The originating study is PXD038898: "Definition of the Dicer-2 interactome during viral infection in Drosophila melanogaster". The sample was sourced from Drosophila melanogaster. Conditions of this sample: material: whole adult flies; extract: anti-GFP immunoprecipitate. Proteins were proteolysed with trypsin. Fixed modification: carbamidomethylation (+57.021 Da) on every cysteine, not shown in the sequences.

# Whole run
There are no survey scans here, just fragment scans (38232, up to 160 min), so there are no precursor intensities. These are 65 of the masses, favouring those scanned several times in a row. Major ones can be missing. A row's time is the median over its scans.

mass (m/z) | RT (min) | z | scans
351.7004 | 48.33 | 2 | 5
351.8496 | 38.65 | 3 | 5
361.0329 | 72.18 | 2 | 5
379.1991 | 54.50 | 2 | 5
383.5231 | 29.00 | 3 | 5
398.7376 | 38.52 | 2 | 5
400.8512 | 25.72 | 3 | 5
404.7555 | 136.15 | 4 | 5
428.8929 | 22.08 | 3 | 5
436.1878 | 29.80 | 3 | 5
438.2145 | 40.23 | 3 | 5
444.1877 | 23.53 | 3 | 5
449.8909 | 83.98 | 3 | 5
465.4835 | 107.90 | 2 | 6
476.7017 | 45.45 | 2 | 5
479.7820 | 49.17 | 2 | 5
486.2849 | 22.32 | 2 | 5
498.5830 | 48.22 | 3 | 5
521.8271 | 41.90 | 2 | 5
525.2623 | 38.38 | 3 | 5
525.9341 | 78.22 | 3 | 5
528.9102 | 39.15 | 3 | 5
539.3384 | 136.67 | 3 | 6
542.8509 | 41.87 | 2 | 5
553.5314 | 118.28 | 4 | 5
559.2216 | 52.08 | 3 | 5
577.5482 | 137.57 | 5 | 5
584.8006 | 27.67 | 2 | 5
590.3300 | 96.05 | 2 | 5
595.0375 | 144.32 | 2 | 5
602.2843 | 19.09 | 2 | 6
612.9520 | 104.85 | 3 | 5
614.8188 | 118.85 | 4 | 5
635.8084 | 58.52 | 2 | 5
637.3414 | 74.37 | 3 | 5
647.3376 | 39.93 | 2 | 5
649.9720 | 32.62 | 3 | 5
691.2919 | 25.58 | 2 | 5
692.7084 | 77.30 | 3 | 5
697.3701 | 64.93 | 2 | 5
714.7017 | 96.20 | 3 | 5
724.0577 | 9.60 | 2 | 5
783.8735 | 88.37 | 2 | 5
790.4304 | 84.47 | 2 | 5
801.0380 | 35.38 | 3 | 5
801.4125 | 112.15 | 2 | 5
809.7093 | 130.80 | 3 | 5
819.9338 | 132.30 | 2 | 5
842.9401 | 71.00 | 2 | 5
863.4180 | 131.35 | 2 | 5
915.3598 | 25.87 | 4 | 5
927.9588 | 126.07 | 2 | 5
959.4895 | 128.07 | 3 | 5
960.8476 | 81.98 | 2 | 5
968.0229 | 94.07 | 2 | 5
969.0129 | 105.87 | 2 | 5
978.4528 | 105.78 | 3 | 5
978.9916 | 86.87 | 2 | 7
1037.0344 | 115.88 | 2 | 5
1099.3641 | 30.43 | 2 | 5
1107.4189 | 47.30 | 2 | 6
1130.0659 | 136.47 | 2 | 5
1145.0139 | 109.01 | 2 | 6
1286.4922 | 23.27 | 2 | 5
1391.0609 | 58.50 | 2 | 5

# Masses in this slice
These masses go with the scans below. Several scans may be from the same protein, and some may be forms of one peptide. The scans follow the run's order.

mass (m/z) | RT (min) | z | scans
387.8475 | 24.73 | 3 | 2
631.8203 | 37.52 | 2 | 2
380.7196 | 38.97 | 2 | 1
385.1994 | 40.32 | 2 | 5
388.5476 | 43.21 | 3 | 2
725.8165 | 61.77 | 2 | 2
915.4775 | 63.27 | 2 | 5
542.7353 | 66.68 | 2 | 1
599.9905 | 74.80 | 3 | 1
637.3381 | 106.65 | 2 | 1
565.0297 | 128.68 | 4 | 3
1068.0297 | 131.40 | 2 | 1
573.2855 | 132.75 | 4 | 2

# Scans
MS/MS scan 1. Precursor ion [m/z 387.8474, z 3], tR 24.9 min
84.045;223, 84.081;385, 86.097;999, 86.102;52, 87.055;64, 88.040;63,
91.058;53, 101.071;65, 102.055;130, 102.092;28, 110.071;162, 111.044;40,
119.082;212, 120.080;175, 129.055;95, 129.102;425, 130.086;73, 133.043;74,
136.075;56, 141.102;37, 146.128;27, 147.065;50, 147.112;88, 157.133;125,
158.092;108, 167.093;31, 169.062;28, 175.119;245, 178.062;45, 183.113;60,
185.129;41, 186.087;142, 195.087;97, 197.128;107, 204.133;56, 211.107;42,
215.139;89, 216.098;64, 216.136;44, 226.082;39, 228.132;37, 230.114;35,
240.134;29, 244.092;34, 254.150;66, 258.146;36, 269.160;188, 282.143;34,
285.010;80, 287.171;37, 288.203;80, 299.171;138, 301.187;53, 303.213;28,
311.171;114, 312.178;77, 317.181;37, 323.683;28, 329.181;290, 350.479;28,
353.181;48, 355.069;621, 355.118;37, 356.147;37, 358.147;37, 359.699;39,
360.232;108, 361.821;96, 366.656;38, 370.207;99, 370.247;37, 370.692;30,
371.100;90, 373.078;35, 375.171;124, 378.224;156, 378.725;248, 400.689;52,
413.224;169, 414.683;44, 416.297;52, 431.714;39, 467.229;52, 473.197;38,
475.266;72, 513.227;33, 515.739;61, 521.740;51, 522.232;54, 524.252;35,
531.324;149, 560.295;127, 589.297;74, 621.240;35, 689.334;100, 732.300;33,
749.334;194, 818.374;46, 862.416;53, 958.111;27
First choice: TQNEEFTHR
Probability: 90%
Could also be: -
Annotation:
  175.12 y1
  312.18 y2
  413.22 y3
  560.30 y4
  689.33 y5
  818.37 y6
  230.11 b2
  473.20 b4
  158.09 y1-NH3
  400.69 y6-H2O++
  521.74 y8-H2O++
  522.23 y8-NH3++
  84.05 immonium E-H2O
  87.06 immonium N
  101.07 immonium Q
  102.06 immonium E
  110.07 immonium H
  120.08 immonium F

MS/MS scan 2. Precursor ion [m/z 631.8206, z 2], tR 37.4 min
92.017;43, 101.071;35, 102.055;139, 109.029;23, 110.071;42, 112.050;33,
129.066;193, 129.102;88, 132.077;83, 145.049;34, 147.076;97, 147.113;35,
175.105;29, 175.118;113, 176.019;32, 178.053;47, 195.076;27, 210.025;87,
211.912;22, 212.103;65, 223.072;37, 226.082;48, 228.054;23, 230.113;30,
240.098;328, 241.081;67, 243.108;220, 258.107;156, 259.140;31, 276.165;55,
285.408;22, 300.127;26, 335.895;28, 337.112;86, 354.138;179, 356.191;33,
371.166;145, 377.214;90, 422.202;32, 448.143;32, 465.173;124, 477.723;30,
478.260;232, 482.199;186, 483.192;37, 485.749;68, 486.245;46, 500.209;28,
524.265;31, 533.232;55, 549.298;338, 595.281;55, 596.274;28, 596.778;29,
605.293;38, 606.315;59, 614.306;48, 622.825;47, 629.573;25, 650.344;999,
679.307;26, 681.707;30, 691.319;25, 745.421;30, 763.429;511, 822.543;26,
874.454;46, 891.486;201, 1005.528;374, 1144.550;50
First choice: EQNQLTATTTR
Probability: 99%
Could also be: -
Annotation:
  175.12 y1
  276.17 y2
  377.21 y3
  478.26 y4
  549.30 y5
  650.34 y6
  763.43 y7
  891.49 y8
  1005.53 y9
  258.11 b2
  500.21 b4
  259.14 y2-NH3
  745.42 y7-H2O
  874.45 y8-NH3
  240.10 b2-H2O
  241.08 b2-NH3
  354.14 b3-H2O
  482.20 b4-H2O
  595.28 b5-H2O
  102.06 a1
  230.11 a2
  243.11 internal-QN
  356.19 internal-NQL
  371.17 internal-QNQ
  101.07 immonium Q

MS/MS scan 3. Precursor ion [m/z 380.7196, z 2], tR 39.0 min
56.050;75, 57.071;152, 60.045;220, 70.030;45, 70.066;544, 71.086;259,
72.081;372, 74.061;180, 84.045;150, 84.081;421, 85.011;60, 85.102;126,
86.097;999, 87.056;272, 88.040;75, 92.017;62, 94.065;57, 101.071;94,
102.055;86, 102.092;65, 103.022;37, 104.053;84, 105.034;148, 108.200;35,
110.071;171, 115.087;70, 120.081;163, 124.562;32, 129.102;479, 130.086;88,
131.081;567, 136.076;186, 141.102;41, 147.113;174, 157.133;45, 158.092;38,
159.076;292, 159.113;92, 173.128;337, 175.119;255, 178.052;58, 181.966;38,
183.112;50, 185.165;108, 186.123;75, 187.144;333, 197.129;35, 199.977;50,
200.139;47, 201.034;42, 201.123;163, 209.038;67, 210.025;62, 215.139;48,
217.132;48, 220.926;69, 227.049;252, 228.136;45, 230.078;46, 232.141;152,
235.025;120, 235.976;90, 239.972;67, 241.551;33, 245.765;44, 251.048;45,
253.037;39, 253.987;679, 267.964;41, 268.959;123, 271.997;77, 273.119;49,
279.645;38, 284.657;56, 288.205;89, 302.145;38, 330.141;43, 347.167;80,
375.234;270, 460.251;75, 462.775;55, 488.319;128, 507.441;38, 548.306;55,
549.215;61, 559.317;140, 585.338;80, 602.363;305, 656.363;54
First choice: SANISLR
Probability: 99%
Could also be: -
Annotation:
  175.12 y1
  288.21 y2
  375.23 y3
  488.32 y4
  602.36 y5
  159.08 b2
  273.12 b3
  158.09 y1-NH3
  585.34 y5-NH3
  60.05 a1
  131.08 a2
  86.10 immonium L/I
  87.06 immonium N

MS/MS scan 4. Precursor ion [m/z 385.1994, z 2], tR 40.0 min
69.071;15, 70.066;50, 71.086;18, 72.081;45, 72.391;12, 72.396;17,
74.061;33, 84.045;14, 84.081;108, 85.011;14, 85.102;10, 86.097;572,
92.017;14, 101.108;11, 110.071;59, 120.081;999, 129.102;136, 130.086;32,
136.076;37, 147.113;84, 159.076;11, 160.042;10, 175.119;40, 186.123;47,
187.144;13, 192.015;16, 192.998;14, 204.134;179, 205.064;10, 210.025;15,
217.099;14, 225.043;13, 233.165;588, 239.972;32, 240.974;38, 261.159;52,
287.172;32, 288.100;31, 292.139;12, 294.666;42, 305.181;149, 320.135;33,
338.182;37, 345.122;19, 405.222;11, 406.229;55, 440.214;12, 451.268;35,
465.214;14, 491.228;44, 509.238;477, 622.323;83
First choice: FLSSMGK
Probability: 45%
Could also be: anything else (55%)
Annotation:
  147.11 y1
  204.13 y2
  509.24 y5
  622.32 y6
  261.16 b2
  129.10 y1-H2O
  130.09 y1-NH3
  186.12 y2-H2O
  491.23 y5-H2O
  233.17 a2
  84.08 immonium K-NH3
  86.10 immonium L/I
  101.11 immonium K
  120.08 immonium F

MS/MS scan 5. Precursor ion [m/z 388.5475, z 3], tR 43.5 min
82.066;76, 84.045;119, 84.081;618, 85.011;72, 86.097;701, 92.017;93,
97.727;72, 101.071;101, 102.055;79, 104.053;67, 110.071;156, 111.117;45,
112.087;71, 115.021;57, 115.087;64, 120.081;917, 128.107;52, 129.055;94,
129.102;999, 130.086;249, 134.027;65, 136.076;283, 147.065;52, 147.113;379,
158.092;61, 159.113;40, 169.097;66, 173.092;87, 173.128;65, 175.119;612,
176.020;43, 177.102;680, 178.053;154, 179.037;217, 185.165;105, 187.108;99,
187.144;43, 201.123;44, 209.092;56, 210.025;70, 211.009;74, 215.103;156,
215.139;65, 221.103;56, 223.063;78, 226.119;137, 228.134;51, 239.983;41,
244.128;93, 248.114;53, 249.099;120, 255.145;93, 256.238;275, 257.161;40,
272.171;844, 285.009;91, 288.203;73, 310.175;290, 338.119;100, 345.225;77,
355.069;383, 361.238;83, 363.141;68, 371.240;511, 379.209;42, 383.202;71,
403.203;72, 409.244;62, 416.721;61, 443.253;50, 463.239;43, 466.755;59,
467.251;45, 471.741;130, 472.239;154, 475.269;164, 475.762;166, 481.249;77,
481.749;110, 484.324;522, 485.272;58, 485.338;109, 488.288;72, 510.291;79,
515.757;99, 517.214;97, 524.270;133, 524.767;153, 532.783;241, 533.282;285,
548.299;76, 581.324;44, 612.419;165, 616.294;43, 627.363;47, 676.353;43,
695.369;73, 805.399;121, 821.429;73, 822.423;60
First choice: unassigned

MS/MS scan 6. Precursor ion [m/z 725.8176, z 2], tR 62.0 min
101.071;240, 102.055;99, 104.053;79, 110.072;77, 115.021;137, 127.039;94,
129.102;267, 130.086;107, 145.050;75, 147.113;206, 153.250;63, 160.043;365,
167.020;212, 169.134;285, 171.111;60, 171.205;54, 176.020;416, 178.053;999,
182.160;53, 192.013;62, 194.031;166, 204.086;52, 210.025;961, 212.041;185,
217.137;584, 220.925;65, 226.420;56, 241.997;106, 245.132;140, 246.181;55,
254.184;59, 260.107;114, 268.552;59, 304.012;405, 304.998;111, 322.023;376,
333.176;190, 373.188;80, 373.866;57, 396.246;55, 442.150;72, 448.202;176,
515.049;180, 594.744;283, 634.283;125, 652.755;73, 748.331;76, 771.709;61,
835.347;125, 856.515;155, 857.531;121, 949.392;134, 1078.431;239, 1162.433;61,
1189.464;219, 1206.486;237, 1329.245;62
First choice: IMQENSNWDGEK
Probability: 99%
Could also be: -
Annotation:
  147.11 y1
  333.18 y3
  448.20 y4
  634.28 y5
  748.33 y6
  835.35 y7
  949.39 y8
  1078.43 y9
  1206.49 y10
  245.13 b2
  373.19 b3
  129.10 y1-H2O
  130.09 y1-NH3
  1189.46 y10-NH3
  594.74 y10-H2O++
  217.14 a2
  101.07 immonium Q
  102.06 immonium E
  104.05 immonium M

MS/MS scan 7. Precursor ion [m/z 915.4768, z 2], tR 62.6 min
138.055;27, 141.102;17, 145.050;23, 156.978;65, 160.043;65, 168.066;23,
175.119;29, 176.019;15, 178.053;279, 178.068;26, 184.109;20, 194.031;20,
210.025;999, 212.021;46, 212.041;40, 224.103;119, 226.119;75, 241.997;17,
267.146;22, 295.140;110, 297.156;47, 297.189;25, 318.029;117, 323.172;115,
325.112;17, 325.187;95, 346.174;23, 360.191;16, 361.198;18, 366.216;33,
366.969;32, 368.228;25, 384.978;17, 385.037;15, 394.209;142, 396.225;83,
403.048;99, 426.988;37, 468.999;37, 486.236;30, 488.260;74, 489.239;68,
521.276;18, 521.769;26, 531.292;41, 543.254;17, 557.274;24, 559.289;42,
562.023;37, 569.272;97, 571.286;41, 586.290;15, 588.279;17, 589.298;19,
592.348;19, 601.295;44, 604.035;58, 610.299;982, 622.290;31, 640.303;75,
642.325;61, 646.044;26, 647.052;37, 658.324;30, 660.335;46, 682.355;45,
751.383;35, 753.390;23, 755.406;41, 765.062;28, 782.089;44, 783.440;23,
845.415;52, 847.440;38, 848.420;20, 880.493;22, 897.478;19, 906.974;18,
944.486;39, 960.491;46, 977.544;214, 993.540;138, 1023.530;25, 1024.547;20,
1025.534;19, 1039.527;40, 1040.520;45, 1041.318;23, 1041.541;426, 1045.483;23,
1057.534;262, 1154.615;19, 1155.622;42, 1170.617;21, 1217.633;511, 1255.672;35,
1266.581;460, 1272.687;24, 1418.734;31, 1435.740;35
First choice: APQVYTIPP[Oxidation]PKEQM[Oxidation]AK
Probability: 20%
Could also be: APQVYTIP[Oxidation]PPKEQM[Oxidation]AK (15%); APQVYTIPPP[Oxidation]KEQM[Oxidation]AK (5%); anything else (60%)
The fragments leave the site open.
Annotation under the best match:
  622.29 y5
  847.44 y7
  960.49 y8
  1057.53 y9
  1170.62 y10
  297.16 b3
  396.23 b4
  559.29 b5
  660.34 b6
  783.44 y7-CH4SO
  993.54 y9-CH4SO
  1039.53 y9-H2O
  1040.52 y9-NH3
  642.33 b6-H2O
  755.41 b7-H2O
  141.10 a2
  368.23 a4
  531.29 a5
  906.97 prec-NH3++

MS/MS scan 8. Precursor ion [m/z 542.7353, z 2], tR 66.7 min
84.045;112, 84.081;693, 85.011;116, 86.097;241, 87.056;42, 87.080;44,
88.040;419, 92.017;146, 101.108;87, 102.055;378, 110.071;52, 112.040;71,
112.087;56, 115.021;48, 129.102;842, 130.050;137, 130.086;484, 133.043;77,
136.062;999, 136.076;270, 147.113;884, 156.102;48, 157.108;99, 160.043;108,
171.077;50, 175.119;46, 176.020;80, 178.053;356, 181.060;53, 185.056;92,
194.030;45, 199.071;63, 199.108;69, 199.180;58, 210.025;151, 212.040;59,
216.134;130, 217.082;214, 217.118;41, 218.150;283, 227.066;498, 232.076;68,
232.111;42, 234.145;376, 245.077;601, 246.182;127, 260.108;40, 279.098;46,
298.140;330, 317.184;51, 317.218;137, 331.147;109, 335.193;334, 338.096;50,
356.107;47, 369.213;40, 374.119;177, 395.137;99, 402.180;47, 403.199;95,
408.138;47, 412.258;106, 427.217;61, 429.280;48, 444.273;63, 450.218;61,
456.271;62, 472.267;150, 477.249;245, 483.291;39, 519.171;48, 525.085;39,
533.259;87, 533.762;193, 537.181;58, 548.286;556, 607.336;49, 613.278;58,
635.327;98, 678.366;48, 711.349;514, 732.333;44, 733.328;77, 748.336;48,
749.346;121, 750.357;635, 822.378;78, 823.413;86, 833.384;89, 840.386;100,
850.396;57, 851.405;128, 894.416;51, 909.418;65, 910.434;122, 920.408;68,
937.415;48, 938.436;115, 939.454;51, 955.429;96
First choice: [Acetyl]-SDEYACVAK
Probability: 99%
Could also be: -
Annotation:
  147.11 y1
  218.15 y2
  317.22 y3
  477.25 y4
  548.29 y5
  711.35 y6
  840.39 y7
  130.05 b1
  245.08 b2
  374.12 b3
  537.18 b4
  129.10 y1-H2O
  130.09 y1-NH3
  822.38 y7-H2O
  937.42 y8-H2O
  227.07 b2-H2O
  356.11 b3-H2O
  519.17 b4-H2O
  102.06 a1
  217.08 a2
  395.14 internal-YAC
  402.18 internal-ACVA
  408.14 internal-DEY
  84.05 immonium E-H2O
  84.08 immonium K-NH3
  88.04 immonium D
  101.11 immonium K
  133.04 immonium C(cam)
  136.08 immonium Y

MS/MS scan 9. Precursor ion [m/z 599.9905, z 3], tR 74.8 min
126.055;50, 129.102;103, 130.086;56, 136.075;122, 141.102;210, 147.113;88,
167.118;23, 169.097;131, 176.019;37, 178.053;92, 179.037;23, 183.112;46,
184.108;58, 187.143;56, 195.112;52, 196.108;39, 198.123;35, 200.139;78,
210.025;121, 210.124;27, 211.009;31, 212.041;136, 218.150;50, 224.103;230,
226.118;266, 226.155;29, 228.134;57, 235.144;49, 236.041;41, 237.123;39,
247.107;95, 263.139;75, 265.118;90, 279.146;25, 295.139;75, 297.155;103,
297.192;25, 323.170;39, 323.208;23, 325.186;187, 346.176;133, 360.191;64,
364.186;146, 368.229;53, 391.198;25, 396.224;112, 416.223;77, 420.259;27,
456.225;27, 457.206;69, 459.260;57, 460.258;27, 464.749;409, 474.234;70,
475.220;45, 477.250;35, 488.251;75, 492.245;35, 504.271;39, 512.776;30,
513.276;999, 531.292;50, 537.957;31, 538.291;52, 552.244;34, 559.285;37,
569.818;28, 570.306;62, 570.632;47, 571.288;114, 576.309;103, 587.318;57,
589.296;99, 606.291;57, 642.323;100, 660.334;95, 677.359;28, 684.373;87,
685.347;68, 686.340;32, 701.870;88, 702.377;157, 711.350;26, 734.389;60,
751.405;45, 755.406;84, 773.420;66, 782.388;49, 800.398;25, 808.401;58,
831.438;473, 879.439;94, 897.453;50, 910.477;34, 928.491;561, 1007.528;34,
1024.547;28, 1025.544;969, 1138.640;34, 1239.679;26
First choice: APQVYTIPPPKEQMAK
Probability: 99%
Could also be: -
Annotation:
  147.11 y1
  218.15 y2
  477.25 y4
  606.29 y5
  734.39 y6
  831.44 y7
  416.22 y7++
  928.49 y8
  464.75 y8++
  1025.54 y9
  513.28 y9++
  569.82 y10++
  1239.68 y11
  701.87 y12++
  751.41 y13++
  576.31 y15+++
  169.10 b2
  297.16 b3
  396.22 b4
  559.29 b5
  660.33 b6
  773.42 b7
  129.10 y1-H2O
  130.09 y1-NH3
  200.14 y2-H2O
  295.14 y5-NH3++
  910.48 y8-H2O
  1007.53 y9-H2O
  504.27 y9-H2O++
  279.15 b3-H2O
  642.32 b6-H2O
  755.41 b7-H2O
  141.10 a2
  368.23 a4
  531.29 a5
  167.12 internal-PP-CO
  195.11 internal-PP
  198.12 internal-PQ-CO
  226.12 internal-PQ
  226.16 internal-PK
  228.13 internal-QV
  235.14 internal-VY-CO
  237.12 internal-YT-CO
  247.11 internal-YT-H2O
  263.14 internal-VY
  265.12 internal-YT
  323.21 internal-PPK
  325.19 internal-PQV
  346.18 internal-VYT-H2O
  364.19 internal-VYT
  391.20 internal-QVY
  420.26 internal-PPPK
  488.25 internal-PQVY
  492.25 internal-QVYT
  589.30 internal-PQVYT
  677.36 internal-PPPKEQ
  702.38 internal-PQVYTI
  711.35 internal-PPKEQM
  136.08 immonium Y

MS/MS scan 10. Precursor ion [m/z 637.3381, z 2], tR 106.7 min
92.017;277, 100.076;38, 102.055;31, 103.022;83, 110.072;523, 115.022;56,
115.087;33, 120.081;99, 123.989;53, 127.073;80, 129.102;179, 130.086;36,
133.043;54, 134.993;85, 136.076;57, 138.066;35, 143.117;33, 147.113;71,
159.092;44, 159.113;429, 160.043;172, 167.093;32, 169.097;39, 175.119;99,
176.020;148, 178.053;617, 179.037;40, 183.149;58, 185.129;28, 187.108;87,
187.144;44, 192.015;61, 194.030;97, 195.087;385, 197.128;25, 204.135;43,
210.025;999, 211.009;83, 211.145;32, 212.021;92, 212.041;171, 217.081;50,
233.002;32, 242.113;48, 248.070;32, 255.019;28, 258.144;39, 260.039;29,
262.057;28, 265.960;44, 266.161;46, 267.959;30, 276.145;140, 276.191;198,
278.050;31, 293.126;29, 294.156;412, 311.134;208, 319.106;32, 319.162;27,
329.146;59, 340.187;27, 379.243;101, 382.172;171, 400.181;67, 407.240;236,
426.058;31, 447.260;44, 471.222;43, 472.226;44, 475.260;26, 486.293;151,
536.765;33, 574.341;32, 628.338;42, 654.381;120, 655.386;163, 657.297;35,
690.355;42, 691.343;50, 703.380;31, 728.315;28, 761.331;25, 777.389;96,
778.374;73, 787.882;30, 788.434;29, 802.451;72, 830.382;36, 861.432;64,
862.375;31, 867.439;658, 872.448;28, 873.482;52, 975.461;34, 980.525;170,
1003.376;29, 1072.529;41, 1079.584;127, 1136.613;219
First choice: HGVIPLSTYMR
Probability: 99%
Could also be: -
Annotation:
  175.12 y1
  657.30 y5
  867.44 y7
  980.53 y8
  1079.58 y9
  1136.61 y10
  195.09 b2
  294.16 b3
  407.24 b4
  276.15 b3-H2O
  167.09 a2
  266.16 a3
  379.24 a4
  628.34 prec-H2O++
  110.07 immonium H
  136.08 immonium Y

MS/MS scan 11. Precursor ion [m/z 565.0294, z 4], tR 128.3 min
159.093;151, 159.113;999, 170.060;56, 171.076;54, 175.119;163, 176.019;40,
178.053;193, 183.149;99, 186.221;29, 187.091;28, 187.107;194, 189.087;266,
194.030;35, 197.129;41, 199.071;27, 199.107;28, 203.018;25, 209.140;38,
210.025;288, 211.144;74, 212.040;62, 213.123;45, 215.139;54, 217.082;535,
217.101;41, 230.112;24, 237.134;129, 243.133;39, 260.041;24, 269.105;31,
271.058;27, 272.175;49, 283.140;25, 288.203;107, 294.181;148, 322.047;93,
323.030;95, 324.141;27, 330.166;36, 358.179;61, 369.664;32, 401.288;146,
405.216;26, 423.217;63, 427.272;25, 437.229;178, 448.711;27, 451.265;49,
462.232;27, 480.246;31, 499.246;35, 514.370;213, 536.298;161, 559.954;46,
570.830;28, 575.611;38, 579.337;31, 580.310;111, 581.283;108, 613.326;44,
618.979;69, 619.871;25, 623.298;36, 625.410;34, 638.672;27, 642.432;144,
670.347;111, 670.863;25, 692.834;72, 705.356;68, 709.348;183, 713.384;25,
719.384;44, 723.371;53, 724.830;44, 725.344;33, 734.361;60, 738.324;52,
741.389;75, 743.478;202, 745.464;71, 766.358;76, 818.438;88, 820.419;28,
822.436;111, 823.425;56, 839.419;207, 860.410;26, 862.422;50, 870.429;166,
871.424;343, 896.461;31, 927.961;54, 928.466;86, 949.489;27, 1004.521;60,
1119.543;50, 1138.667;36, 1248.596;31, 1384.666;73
First choice: SVSELPIM[Oxidation]HQDWLN[Ammonia-loss]GKEFK
Probability: 70%
Could also be: anything else (30%)
Annotation:
  294.18 y2
  423.22 y3
  705.36 y6
  818.44 y7
  1004.52 y8
  1119.54 y9
  1384.67 y11
  692.83 y11++
  462.23 y11+++
  766.36 y12++
  871.42 y14++
  581.28 y14+++
  927.96 y15++
  618.98 y15+++
  187.11 b2
  613.33 b6
  405.22 y3-H2O
  839.42 y14-CH4SO++
  862.42 y14-H2O++
  159.11 a2
  283.14 internal-N[Ammonia-loss]GK
  330.17 internal-SEL
  358.18 internal-PIM[Oxidation]
  623.30 internal-PIM[Oxidation]HQ
  738.32 internal-PIM[Oxidation]HQD
  159.09 immonium W
  928.47 y15++ M+1

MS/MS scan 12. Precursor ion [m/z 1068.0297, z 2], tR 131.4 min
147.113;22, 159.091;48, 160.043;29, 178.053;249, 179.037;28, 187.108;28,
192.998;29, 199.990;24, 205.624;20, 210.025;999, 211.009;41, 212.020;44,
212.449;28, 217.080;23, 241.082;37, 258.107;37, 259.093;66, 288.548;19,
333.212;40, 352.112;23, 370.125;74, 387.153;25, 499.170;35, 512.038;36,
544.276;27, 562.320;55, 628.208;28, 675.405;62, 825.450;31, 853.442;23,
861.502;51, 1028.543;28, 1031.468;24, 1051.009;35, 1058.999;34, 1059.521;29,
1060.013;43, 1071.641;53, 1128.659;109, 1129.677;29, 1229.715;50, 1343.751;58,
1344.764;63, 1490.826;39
First choice: QEEEEFNTGPLSVLTQSVK
Probability: 99%
Could also be: -
Annotation:
  147.11 y1
  333.21 y3
  562.32 y5
  675.41 y6
  861.50 y8
  1071.64 y10
  1128.66 y11
  1229.72 y12
  1343.75 y13
  1490.83 y14
  258.11 b2
  387.15 b3
  241.08 b2-NH3
  370.13 b3-NH3
  499.17 b4-NH3
  628.21 b5-NH3
  1059.52 prec-NH3++
  1344.76 y13 M+1

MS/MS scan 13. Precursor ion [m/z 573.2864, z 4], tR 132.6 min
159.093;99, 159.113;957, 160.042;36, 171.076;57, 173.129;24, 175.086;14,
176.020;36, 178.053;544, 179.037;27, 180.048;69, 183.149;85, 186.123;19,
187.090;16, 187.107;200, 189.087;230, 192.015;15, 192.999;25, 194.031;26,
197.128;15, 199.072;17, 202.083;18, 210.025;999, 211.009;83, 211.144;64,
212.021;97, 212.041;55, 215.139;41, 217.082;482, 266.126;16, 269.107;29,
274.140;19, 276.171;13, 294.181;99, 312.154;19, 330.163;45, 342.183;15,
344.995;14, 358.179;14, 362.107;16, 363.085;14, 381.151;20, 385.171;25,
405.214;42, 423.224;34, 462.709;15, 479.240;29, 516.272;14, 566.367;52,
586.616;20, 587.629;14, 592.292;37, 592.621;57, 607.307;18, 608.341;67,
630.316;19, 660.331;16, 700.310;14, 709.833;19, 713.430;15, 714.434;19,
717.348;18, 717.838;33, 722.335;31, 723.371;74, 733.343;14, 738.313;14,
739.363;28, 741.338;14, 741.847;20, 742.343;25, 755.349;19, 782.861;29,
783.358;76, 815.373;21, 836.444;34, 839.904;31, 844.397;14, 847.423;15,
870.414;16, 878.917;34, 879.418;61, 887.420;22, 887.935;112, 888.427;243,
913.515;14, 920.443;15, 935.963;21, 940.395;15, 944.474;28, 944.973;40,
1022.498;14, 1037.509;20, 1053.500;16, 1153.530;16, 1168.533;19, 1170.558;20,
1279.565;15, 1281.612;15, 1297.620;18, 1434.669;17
First choice: SVSELPIMHQDW[Dioxidation]LNGKEFK
Probability: 75%
Could also be: SVSELPIM[Dioxidation]HQDWLNGKEFK (5%); anything else (20%)
The fragments leave the site open.
Annotation under the best match:
  294.18 y2
  423.22 y3
  608.34 y5
  717.35 y11++
  782.86 y12++
  887.94 y14++
  592.29 y14+++
  944.47 y15++
  187.11 b2
  274.14 b3
  516.27 b5
  870.41 b15++
  276.17 y2-H2O
  405.21 y3-H2O
  878.92 y14-H2O++
  879.42 y14-NH3++
  935.96 y15-NH3++
  385.17 b4-H2O
  159.11 a2
  342.18 internal-PIM
  381.15 internal-HQD
  607.31 internal-PIMHQ
  722.34 internal-PIMHQD
  159.09 immonium W
  944.97 y15++ M+1

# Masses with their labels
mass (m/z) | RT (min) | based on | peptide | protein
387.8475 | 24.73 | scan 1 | TQNEEFTHR | Prp8
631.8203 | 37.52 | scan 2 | EQNQLTATTTR | Prp8
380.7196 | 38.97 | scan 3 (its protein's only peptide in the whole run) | SANISLR | homer (rests on one peptide)
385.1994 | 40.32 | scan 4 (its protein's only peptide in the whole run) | FLSSMGK (only a guess) | Tsp42Eb, if the peptide is right (rests on one peptide)
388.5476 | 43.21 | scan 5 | no label | -
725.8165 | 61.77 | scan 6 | IMQENSNWDGEK | Prp8
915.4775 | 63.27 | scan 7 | APQVYTIPP[Oxidation]PKEQM[Oxidation]AK (only a guess) | -
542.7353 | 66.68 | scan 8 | [Acetyl]-SDEYACVAK | GEO11163p1 (Q9VQZ5)
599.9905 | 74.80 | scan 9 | APQVYTIPPPKEQMAK | -
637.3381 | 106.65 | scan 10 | HGVIPLSTYMR | RpL21
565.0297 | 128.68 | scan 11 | SVSELPIM[Oxidation]HQDWLN[Ammonia-loss]GKEFK (uncertain) | -
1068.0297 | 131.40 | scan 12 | QEEEEFNTGPLSVLTQSVK | SmD2
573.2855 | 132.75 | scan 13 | SVSELPIMHQDW[Dioxidation]LNGKEFK (uncertain) | -

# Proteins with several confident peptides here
- Scans 1, 2 and 6: 3 peptides of Pre-mRNA-processing-splicing factor 8 (Prp8, A1Z8U0). These scans cover residues 1262-1270, 2095-2105 and 2259-2270 of its 2396 residues.